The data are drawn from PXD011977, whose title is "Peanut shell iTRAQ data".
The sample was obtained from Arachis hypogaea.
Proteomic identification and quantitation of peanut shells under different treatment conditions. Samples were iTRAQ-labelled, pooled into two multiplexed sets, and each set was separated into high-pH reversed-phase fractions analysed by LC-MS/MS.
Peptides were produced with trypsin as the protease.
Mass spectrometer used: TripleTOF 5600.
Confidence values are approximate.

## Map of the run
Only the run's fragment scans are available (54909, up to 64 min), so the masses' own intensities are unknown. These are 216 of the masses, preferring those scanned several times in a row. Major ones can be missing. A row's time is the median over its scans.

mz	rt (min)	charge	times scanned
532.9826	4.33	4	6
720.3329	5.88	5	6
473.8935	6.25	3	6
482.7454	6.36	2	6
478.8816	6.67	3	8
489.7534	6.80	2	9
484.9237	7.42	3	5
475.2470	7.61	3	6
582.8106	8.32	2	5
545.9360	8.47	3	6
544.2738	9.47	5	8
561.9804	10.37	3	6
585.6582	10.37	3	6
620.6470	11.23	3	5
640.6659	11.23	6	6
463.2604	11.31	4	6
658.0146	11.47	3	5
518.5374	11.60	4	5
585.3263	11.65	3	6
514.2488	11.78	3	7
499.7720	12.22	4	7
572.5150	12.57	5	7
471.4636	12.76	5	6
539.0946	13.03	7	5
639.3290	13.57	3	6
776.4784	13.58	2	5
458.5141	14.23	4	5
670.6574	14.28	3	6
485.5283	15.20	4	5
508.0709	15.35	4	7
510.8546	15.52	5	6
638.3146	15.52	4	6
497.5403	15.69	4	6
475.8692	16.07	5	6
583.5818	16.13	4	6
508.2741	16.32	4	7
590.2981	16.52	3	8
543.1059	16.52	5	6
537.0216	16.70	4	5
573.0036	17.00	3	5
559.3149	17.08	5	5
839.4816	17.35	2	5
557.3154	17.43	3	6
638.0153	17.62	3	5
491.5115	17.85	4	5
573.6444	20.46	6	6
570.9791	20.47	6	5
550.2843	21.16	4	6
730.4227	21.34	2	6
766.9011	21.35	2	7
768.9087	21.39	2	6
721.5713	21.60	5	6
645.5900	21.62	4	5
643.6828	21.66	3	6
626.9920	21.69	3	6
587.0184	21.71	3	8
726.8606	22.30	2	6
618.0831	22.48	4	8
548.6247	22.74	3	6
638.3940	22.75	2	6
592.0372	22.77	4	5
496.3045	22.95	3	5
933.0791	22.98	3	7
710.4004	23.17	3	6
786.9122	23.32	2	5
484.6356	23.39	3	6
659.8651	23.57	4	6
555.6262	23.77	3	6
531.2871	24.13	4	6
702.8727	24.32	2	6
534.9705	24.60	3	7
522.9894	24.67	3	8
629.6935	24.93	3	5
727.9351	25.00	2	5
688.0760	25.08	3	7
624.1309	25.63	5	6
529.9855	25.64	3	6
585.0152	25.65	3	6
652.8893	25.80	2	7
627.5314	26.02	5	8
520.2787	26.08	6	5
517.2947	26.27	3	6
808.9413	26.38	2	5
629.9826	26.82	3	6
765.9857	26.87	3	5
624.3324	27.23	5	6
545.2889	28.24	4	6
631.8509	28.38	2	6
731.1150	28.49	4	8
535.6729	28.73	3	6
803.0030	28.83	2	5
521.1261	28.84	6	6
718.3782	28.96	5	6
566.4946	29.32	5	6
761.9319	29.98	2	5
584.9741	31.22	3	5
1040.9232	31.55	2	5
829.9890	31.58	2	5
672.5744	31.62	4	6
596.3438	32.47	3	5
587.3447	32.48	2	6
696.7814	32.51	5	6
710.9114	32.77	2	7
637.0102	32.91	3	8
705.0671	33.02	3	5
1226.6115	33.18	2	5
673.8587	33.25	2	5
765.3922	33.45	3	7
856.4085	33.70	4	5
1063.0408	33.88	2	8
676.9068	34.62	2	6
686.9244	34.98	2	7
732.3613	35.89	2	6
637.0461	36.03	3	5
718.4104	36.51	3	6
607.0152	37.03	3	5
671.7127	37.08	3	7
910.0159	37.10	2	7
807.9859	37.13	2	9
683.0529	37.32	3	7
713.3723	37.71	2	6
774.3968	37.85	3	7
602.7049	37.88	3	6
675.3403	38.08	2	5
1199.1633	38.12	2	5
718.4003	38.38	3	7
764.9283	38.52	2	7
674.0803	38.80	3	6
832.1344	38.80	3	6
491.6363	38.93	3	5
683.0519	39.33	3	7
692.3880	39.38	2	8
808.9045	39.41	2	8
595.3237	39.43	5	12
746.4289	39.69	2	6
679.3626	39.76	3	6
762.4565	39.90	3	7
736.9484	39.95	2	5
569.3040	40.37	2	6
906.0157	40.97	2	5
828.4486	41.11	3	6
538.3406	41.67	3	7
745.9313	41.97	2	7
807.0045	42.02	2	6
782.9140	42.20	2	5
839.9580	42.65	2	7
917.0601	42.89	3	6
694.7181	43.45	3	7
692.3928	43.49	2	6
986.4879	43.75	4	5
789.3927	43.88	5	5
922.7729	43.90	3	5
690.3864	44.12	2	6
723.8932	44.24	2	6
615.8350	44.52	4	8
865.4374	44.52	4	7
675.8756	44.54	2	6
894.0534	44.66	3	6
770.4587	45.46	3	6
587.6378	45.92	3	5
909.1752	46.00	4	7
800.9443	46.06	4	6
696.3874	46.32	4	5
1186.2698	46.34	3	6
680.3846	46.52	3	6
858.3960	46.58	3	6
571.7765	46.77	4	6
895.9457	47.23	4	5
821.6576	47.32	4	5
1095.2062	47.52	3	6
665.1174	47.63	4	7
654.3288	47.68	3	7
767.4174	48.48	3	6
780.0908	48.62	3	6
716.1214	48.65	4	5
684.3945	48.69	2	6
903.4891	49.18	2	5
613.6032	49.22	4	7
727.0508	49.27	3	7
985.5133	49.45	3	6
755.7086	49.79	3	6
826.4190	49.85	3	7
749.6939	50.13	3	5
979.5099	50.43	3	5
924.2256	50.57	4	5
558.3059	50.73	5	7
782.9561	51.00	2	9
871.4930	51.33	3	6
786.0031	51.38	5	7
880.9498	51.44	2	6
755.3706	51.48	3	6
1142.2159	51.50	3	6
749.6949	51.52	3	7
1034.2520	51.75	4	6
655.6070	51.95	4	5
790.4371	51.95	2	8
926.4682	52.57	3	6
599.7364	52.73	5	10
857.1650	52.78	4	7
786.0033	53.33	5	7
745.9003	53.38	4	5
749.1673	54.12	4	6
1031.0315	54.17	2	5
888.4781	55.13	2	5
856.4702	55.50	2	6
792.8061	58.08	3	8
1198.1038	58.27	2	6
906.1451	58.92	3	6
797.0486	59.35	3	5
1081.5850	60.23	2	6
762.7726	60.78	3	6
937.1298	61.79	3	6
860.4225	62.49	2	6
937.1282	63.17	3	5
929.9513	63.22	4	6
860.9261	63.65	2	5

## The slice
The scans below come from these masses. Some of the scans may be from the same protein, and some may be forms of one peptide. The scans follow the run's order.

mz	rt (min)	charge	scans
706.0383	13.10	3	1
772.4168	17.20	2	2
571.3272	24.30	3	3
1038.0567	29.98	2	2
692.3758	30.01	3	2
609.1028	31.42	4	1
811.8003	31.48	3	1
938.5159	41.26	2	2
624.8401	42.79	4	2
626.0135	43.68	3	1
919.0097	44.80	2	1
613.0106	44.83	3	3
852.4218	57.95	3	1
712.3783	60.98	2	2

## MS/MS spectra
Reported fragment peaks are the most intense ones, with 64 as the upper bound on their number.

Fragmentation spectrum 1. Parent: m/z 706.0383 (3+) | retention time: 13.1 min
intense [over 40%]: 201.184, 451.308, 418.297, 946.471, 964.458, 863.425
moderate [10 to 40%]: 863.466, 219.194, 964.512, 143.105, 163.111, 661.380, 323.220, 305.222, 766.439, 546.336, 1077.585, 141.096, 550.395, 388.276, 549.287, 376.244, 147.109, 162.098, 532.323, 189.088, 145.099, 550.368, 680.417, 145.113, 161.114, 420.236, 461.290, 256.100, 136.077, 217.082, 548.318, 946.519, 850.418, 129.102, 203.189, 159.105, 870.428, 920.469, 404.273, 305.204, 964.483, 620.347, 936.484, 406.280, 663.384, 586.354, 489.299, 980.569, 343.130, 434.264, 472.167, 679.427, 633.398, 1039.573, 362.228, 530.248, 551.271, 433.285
Putative peptide: [iTRAQ8plex]-LQDSDTISGESEVK[iTRAQ8plex]
Estimated probability: 99%
Runners-up: none found
Source protein: Uncharacterized protein (Ahy_A07g031573, A0A445C4D0)
Assignments:
418.30	b1
550.40	y2
633.40	a3
661.38	b3
679.43	y3
863.43	b5
946.47	b6-18
964.48	b6
1039.57	y7
1077.59	b7

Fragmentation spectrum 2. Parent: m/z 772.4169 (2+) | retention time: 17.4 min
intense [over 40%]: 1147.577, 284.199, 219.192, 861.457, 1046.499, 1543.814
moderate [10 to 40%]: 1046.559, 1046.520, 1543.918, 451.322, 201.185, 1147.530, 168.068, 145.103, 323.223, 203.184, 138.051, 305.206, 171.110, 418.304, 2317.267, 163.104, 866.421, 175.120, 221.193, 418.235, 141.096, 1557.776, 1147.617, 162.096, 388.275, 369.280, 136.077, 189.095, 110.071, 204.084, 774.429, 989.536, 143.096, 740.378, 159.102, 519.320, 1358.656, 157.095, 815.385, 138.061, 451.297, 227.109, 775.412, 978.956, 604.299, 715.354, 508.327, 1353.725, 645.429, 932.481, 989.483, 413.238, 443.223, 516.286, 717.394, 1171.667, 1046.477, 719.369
Putative peptide: VALITGGASGIGEATAR
Estimated probability: 99%
Runners-up: none found
Source protein: Secoisolariciresinol dehydrogenase (Ahy_A08g040601, A0A445BZQ3)
Assignments:
171.11	b2
175.12	y1
284.20	b3
418.24	y4
604.30	y6
717.39	y7
861.46	y9
932.48	y10
989.48	y11
1046.52	y12
1147.58	y13

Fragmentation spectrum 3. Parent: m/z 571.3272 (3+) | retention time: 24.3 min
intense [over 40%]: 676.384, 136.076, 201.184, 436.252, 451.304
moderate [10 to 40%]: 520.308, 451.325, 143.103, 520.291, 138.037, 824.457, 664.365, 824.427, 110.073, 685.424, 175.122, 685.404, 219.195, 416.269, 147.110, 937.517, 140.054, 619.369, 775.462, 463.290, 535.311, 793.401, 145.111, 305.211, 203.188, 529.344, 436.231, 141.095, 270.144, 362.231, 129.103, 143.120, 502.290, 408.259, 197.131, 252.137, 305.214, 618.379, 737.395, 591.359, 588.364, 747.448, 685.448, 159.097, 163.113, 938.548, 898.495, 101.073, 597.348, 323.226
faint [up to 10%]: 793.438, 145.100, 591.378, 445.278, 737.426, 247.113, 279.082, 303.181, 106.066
Putative peptide: [iTRAQ8plex]-ISNVGLSTSINFR
Estimated probability: 65%
Runners-up: none found
Source protein: L-ascorbate oxidase (Ahy_B05g079519, A0A444ZA28), if the peptide is right
Assignments:
175.12	y1
305.21	cleaved tag
436.23	y3
591.38	a3
619.37	b3
737.40	y6
775.46	b5
824.43	y7
937.52	y8

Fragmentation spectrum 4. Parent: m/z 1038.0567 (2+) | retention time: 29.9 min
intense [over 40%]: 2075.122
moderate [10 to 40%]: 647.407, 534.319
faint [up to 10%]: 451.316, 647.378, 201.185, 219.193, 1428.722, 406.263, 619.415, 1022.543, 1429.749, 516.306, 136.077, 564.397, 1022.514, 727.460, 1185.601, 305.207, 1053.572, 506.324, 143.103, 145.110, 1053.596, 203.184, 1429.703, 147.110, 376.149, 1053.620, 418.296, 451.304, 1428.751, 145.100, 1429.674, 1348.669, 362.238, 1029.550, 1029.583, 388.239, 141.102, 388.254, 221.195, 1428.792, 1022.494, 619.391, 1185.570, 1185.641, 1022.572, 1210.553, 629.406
Putative peptide: [iTRAQ8plex]-TQLPYDYYYLK[iTRAQ8plex]
Estimated probability: 99%
Runners-up: none found
Source protein: Transmembrane 9 superfamily member (Ahy_B09g095194, A0A444XD67)
Assignments:
136.08	immonium Y
376.15	internal PYD
406.26	b1
451.32	y1
506.32	a2
516.31	b2-18
534.32	b2
564.40	y2
619.42	a3
647.41	b3
727.46	y3
1022.54	b6
1029.55	precursor-17^2+
1053.60	y5
1185.60	b7
1348.67	b8
1428.72	y8
2075.12	precursor

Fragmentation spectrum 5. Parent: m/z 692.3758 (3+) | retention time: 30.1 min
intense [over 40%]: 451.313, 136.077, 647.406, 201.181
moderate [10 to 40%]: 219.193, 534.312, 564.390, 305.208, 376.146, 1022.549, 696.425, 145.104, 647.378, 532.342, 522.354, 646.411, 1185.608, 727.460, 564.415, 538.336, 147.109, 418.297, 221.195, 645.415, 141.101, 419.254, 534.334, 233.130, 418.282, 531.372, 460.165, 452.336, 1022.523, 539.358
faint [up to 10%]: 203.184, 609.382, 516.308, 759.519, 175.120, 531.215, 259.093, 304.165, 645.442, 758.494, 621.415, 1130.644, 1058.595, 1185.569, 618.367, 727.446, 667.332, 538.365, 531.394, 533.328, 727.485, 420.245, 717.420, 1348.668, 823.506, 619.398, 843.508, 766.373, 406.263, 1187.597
The same neutral mass as scan 4, at another charge and at about the same time. Recurring here: that scan's b1, b2, b3, b6, b7, b8, y1 and y3.
Putative peptide: [iTRAQ8plex]-TQLPYDYYYLK[iTRAQ8plex]
Estimated probability: 99%
Runners-up: none found
Source protein: Transmembrane 9 superfamily member (Ahy_B09g095194, A0A444XD67)
Assignments:
136.08	immonium Y
376.15	internal PYD
406.26	b1
451.31	y1
516.31	b2-18
534.31	b2
619.40	a3
647.41	b3
727.46	y3
1022.55	b6
1185.61	b7
1348.67	b8

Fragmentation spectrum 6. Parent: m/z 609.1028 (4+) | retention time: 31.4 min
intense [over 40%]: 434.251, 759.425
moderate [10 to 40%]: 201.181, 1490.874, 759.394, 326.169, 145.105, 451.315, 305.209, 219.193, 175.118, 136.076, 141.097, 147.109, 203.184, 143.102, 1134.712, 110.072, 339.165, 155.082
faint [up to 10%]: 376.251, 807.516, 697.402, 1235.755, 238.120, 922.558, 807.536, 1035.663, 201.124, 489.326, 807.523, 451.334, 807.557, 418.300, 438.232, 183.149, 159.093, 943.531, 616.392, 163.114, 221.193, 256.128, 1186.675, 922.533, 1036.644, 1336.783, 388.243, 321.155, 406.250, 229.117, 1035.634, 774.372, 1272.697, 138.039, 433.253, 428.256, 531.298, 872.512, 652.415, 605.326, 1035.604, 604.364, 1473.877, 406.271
Putative peptide: [iTRAQ8plex]-EPLDIAPGTTVIDSLK[iTRAQ8plex]R
Estimated probability: 99%
Runners-up: none found
Source protein: phosphoribosylformylglycinamidine synthase (Ahy_A08g040231, A0A445BYL8)
Assignments:
175.12	y1
256.13	internal PGT
305.21	cleaved tag
326.17	internal PLD
434.25	b1
531.30	b2
616.39	a3
697.40	y10^2+
759.43	b4
807.54	y4
872.51	b5
922.56	y5
943.53	b6
1035.63	y6
1036.64	y6 13C
1134.71	y7
1235.76	y8
1336.78	y9
1473.88	y11-17
1490.87	y11

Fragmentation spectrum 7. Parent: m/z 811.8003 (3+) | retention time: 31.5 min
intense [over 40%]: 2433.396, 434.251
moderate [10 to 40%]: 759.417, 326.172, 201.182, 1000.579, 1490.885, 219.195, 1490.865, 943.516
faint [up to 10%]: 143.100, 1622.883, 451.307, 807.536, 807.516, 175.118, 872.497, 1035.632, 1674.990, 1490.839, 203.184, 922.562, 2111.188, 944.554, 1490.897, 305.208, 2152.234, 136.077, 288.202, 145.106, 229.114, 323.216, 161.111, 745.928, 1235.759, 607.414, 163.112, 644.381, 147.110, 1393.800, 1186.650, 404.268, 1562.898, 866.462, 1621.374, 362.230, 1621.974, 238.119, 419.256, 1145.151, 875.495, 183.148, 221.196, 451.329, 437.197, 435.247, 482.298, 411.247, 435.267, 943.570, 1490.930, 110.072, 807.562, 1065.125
The same neutral mass as scan 6, in a different charge state and at about the same time. The peaks in common include scan 6's b5, b6, y1, y4, y5, y6, y8 and y11.
Putative peptide: [iTRAQ8plex]-EPLDIAPGTTVIDSLK[iTRAQ8plex]R
Estimated probability: 99%
Runners-up: none found
Source protein: phosphoribosylformylglycinamidine synthase (Ahy_A08g040231, A0A445BYL8)
Assignments:
175.12	y1
305.21	cleaved tag
404.27	y4^2+
434.25	b1
607.41	y2
644.38	b3
745.93	y11^2+
759.42	b4
807.54	y4
872.50	b5
922.56	y5
943.52	b6
1000.58	y16^2+
1035.63	y6
1235.76	y8
1393.80	y10
1490.89	y11
1674.99	y13
2433.40	precursor

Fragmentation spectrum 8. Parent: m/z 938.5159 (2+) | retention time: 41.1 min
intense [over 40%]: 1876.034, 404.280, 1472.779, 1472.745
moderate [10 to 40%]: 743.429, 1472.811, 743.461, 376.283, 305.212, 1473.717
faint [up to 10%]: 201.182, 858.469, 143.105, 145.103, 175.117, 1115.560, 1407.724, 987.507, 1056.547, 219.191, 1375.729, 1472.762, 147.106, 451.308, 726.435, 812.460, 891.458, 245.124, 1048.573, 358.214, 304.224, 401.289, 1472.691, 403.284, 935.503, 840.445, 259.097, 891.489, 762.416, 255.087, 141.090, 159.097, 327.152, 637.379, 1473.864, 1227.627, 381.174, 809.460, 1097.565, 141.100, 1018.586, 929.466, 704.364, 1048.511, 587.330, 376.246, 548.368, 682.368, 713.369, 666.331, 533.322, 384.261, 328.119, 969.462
Putative peptide: [iTRAQ8plex]-VPFIQEN[Deamidated]AAAELLR
Estimated probability: 99%
Runners-up: none found
Source protein: phosphoribosylformylglycinamidine synthase (Ahy_A08g040231, A0A445BYL8)
Assignments:
175.12	y1
305.21	cleaved tag
358.21	internal PFI
376.28	a1
384.26	y3-17
401.29	y3
404.28	b1
743.43	y7
743.46	b4-18
840.45	y8-18
858.47	y8
987.51	y9
1018.59	b6
1097.57	y10-18
1115.56	y10
1375.73	y12
1472.78	y13
1876.03	precursor

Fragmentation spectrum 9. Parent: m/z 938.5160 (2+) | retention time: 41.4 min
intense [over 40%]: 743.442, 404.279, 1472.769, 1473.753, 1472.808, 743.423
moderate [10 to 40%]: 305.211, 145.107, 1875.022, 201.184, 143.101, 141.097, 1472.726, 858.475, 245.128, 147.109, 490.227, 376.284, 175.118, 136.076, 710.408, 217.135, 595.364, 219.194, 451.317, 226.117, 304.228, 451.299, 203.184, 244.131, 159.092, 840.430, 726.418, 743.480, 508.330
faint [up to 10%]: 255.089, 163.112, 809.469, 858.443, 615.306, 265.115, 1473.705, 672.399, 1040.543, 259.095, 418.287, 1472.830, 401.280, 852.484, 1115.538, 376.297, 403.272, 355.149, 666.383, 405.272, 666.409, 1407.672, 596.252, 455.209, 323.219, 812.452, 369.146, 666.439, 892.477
Same precursor as scan 8 and at about the same time. Recurring here: that scan's b1, y1, y3, y7, y8 and y13.
Putative peptide: [iTRAQ8plex]-VPFIQEN[Deamidated]AAAELLR
Estimated probability: 70%
Runners-up: none found
Source protein: phosphoribosylformylglycinamidine synthase (Ahy_A08g040231, A0A445BYL8), if the peptide is right
Assignments:
175.12	y1
305.21	cleaved tag
376.28	a1
401.28	y3
404.28	b1
672.40	y6
726.42	y7-17
743.44	y7
743.48	b4-18
858.48	y8
1472.77	y13

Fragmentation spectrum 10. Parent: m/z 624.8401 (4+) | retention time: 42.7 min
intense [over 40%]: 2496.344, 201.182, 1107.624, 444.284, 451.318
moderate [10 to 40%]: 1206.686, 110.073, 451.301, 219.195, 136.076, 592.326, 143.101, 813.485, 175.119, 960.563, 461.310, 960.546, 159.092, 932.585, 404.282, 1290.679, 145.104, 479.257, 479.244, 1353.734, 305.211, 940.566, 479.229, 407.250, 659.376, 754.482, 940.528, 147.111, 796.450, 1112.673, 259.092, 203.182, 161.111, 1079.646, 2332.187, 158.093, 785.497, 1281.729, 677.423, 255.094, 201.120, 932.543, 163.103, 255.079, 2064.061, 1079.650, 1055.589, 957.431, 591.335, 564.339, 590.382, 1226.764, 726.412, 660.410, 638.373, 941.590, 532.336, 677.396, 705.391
Putative peptide: [iTRAQ8plex]-RPPSAFFVFMEEFRK[iTRAQ8plex]
Estimated probability: 99%
Runners-up: none found
Source protein: HMG box domain-containing protein (Ahy_A07g034881, A0A445CCZ1)
Assignments:
305.21	cleaved tag
407.25	b5^2+
451.32	y1
461.31	b1
590.38	y2-17
677.40	b9^2+
754.48	y3
785.50	a5
796.45	b5-17
813.49	b5
960.56	b6
1107.62	b7
1206.69	b8
1290.68	y7

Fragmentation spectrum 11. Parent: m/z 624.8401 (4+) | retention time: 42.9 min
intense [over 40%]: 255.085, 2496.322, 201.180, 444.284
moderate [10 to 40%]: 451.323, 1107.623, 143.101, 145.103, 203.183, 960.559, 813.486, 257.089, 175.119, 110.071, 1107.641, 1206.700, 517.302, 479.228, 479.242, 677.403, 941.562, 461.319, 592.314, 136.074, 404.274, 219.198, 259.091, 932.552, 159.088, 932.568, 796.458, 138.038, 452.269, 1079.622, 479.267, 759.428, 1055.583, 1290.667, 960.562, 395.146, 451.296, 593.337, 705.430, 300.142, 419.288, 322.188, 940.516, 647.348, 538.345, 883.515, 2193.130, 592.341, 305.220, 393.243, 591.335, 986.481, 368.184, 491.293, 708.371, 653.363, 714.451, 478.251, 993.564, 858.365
The same precursor as scan 10 and at about the same time. The peaks in common include that scan's b1, b5, b6, b7, b8, y1 and y7.
Putative peptide: [iTRAQ8plex]-RPPSAFFVFMEEFRK[iTRAQ8plex]
Estimated probability: 99%
Runners-up: none found
Source protein: HMG box domain-containing protein (Ahy_A07g034881, A0A445CCZ1)
Assignments:
451.32	y1
461.32	b1
796.46	b5-17
813.49	b5
883.52	y4
932.57	a6
960.56	b6
1107.62	b7
1206.70	b8
1290.67	y7

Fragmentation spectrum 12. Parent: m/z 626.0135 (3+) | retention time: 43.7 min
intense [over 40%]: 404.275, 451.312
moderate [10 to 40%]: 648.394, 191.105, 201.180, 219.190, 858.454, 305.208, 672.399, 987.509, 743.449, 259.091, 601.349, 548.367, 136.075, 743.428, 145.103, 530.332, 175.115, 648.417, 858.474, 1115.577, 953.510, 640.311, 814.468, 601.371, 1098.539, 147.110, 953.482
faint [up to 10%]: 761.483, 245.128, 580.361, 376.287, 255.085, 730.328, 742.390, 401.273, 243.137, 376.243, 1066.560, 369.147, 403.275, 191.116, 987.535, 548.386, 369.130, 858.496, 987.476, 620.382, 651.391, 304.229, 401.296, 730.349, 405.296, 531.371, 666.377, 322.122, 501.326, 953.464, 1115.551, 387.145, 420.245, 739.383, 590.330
Same neutral mass as scan 8, at another charge, but 3 min later. Recurring here: that scan's b1, y8, y9 and y10.
Putative peptide: [iTRAQ8plex]-VPFIQEN[Deamidated]AAAELLR
Estimated probability: 99%
Runners-up: none found
Source protein: phosphoribosylformylglycinamidine synthase (Ahy_A08g040231, A0A445BYL8)
Assignments:
376.29	a1
404.28	b1
501.33	b2
530.33	y4
601.37	y5
648.39	b3
672.40	y6
743.45	y7
761.48	b4
858.47	y8
987.51	y9
1098.54	y10-17
1115.58	y10

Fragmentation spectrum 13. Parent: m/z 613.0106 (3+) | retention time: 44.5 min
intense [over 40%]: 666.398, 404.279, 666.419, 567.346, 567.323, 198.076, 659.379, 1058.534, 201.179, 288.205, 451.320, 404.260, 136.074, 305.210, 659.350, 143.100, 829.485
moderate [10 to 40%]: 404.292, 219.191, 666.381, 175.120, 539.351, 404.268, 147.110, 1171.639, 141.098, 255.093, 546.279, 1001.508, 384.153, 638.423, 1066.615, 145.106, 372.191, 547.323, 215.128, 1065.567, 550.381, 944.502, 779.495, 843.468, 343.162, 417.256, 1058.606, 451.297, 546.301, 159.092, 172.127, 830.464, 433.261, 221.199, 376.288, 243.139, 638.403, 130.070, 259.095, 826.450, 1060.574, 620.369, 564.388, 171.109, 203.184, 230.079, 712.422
Putative peptide: [iTRAQ8plex]-VYVIGGDGILEELR
Estimated probability: 99%
Runners-up: none found
Source protein: Phosphoglycolate phosphatase (Ahy_A04g021029, A0A445DJ24)
Assignments:
136.07	immonium Y
175.12	y1
230.08	internal GGD
288.21	y2
305.21	cleaved tag
343.16	internal IGGD
376.29	a1
404.28	b1
539.35	a2
546.28	y4
567.35	b2
638.42	a3
659.38	y5
666.42	b3
779.50	b4
829.49	y7
944.50	y8
1001.51	y9
1058.53	y10
1065.57	b8
1171.64	y11

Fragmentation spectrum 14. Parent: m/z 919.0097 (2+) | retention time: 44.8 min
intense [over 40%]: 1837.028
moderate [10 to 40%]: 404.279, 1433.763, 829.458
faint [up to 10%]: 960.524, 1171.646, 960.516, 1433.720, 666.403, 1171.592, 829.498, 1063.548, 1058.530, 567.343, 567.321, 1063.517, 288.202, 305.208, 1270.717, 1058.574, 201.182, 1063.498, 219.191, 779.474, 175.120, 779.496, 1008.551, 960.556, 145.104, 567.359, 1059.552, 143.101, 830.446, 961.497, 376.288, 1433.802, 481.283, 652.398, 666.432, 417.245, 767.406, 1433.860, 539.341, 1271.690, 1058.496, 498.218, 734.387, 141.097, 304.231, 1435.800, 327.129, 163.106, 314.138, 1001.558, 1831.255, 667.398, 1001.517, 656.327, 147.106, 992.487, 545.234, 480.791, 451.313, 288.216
The same neutral mass as scan 13, in a different charge state and at about the same time. The peaks in common include that scan's b2, b3, b4, y1, y2, y9, y10 and y11.
Putative peptide: [iTRAQ8plex]-VYVIGGDGILEELR
Estimated probability: 99%
Runners-up: none found
Source protein: Phosphoglycolate phosphatase (Ahy_A04g021029, A0A445DJ24)
Assignments:
175.12	y1
288.20	y2
376.29	a1
404.28	b1
417.25	y3
539.34	a2
567.34	b2
666.40	b3
779.50	b4
1001.52	y9
1008.55	b7
1058.53	y10
1171.65	y11
1270.72	y12
1433.76	y13
1837.03	precursor

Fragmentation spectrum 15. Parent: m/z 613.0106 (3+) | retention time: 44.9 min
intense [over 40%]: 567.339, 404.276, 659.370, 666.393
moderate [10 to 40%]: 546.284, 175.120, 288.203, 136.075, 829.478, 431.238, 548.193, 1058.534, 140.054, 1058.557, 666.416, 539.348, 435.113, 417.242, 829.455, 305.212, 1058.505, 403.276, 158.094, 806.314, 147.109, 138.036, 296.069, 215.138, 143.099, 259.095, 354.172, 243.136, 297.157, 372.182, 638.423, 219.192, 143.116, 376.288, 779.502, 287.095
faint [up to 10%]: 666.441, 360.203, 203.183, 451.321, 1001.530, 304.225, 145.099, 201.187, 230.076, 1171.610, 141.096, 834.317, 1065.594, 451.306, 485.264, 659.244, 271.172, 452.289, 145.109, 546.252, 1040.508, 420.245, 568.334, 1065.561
The same precursor as scan 13 and at about the same time. Recurring here: that scan's b4, y1, y2, y4, y5, y7, y9 and y10.
Putative peptide: [iTRAQ8plex]-VYVIGGDGILEELR
Estimated probability: 99%
Runners-up: none found
Source protein: Phosphoglycolate phosphatase (Ahy_A04g021029, A0A445DJ24)
Assignments:
136.08	immonium Y
158.09	y1-17
175.12	y1
215.14	internal LE-28
230.08	internal GGD
243.14	internal LE
259.10	internal EE
271.17	y2-17
288.20	y2
305.21	cleaved tag
376.29	a1
404.28	b1
417.24	y3
485.26	internal ILEE
539.35	a2
546.28	y4
567.34	b2
638.42	a3
659.37	y5
666.42	b3
779.50	b4
829.48	y7
1001.53	y9
1058.56	y10
1065.59	b8
1171.61	y11

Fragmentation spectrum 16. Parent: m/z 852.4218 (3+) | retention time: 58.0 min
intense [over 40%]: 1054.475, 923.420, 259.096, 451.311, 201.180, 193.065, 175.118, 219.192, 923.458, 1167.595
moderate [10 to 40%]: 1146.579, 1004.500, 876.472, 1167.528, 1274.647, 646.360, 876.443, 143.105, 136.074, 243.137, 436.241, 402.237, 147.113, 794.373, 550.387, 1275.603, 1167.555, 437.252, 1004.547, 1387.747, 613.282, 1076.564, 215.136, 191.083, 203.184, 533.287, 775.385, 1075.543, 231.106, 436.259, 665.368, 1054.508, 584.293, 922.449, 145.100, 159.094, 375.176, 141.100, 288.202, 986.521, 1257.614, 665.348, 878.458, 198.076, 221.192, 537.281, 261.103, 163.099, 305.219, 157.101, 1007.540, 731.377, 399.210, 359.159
Putative peptide: [iTRAQ8plex]-MTQEEMLLEAAQTEIMNLR
Estimated probability: 99%
Runners-up: none found
Source protein: Vps72/YL1 C-terminal domain-containing protein (Ahy_B03g061981, A0A444ZSY7)
Assignments:
175.12	y1
288.20	y2
402.24	y3
436.26	b1
533.29	y4
646.36	y5
665.37	b3
876.47	y7
923.46	b5
986.52	y8-18
1004.50	y8
1054.48	b6
1075.54	y9
1146.58	y10
1167.56	b7
1257.61	y11-18
1275.60	y11

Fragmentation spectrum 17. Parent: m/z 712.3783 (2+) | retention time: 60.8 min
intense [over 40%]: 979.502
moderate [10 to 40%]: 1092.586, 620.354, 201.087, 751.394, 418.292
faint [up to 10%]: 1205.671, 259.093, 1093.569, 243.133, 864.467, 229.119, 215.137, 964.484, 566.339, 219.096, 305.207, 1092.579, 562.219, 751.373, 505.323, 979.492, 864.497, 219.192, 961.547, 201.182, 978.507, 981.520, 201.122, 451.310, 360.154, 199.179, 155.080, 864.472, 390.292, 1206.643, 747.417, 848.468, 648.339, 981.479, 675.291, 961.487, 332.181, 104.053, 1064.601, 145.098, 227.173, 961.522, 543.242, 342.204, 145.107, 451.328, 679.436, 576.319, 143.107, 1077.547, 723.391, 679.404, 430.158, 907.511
Putative peptide: [iTRAQ8plex]-ISDMLDLLEA
Estimated probability: 99%
Runners-up: none found
Source protein: Phosphoglycolate phosphatase (Ahy_A04g021029, A0A445DJ24)
Assignments:
104.05	immonium M
199.18	internal LL-28
201.09	y2-18
201.12	internal LD-28
215.14	internal LE-28
219.10	y2
227.17	internal LL
229.12	internal LD
243.13	internal LE
332.18	y3
360.15	internal DML
418.29	b1
505.32	b2
620.35	b3
751.39	b4
864.47	b5
961.49	b6-18
979.50	b6
1092.59	b7
1205.67	b8

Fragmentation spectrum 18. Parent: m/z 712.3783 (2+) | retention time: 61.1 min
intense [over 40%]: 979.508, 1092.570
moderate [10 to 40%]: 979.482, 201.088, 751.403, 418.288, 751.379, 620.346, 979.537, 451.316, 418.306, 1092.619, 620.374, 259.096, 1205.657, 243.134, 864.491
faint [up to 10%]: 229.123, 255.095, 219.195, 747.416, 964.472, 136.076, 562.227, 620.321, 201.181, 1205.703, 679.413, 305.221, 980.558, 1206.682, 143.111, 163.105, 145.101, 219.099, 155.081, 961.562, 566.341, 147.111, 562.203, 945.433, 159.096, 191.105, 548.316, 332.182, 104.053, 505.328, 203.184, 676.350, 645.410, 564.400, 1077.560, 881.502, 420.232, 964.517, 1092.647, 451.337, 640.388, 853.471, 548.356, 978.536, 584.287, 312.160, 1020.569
Same precursor as scan 17 and at about the same time. Recurring here: that scan's b3, b4, b5, b6, b7, b8, y2 and y3.
Putative peptide: [iTRAQ8plex]-ISDMLDLLEA
Estimated probability: 99%
Runners-up: none found
Source protein: Phosphoglycolate phosphatase (Ahy_A04g021029, A0A445DJ24)
Assignments:
104.05	immonium M
201.09	y2-18
219.10	y2
332.18	y3
505.33	b2
620.35	b3
751.40	b4
864.49	b5
979.51	b6
1092.57	b7
1205.66	b8

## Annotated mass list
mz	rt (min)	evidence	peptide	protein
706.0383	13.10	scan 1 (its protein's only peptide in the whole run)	[iTRAQ8plex]-LQDSDTISGESEVK[iTRAQ8plex]	Uncharacterized protein (A0A445C4D0) (rests on one peptide)
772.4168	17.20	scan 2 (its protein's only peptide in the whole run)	VALITGGASGIGEATAR	Secoisolariciresinol dehydrogenase (A0A445BZQ3) (rests on one peptide)
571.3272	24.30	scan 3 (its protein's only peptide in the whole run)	[iTRAQ8plex]-ISNVGLSTSINFR (uncertain)	L-ascorbate oxidase (A0A444ZA28), if the peptide is right (rests on one peptide)
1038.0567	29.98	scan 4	[iTRAQ8plex]-TQLPYDYYYLK[iTRAQ8plex]	Transmembrane 9 superfamily member (A0A444XD67)
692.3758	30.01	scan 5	[iTRAQ8plex]-TQLPYDYYYLK[iTRAQ8plex]	Transmembrane 9 superfamily member (A0A444XD67)
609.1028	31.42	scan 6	[iTRAQ8plex]-EPLDIAPGTTVIDSLK[iTRAQ8plex]R	phosphoribosylformylglycinamidine synthase (A0A445BYL8)
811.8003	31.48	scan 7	[iTRAQ8plex]-EPLDIAPGTTVIDSLK[iTRAQ8plex]R	phosphoribosylformylglycinamidine synthase (A0A445BYL8)
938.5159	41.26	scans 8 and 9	[iTRAQ8plex]-VPFIQEN[Deamidated]AAAELLR	phosphoribosylformylglycinamidine synthase (A0A445BYL8)
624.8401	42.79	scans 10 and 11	[iTRAQ8plex]-RPPSAFFVFMEEFRK[iTRAQ8plex]	HMG box domain-containing protein (A0A445CCZ1)
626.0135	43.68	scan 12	[iTRAQ8plex]-VPFIQEN[Deamidated]AAAELLR	phosphoribosylformylglycinamidine synthase (A0A445BYL8)
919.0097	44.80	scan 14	[iTRAQ8plex]-VYVIGGDGILEELR	Phosphoglycolate phosphatase (A0A445DJ24)
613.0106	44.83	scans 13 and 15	[iTRAQ8plex]-VYVIGGDGILEELR	Phosphoglycolate phosphatase (A0A445DJ24)
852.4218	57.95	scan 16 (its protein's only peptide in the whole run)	[iTRAQ8plex]-MTQEEMLLEAAQTEIMNLR	Vps72/YL1 C-terminal domain-containing protein (A0A444ZSY7) (rests on one peptide)
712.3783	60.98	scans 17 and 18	[iTRAQ8plex]-ISDMLDLLEA	Phosphoglycolate phosphatase (A0A445DJ24)

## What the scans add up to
- Scans 6, 7, 8 and 12: 2 peptides of phosphoribosylformylglycinamidine synthase (Ahy_A08g040231, A0A445BYL8). These scans cover residues 135-148 and 772-788 of its 1448 residues. Scan 9 may belong here too.
- Scans 13, 14, 15, 17 and 18: 2 peptides of Phosphoglycolate phosphatase (Ahy_A04g021029, A0A445DJ24). These scans cover residues 106-119 and 304-313 of its 313 residues.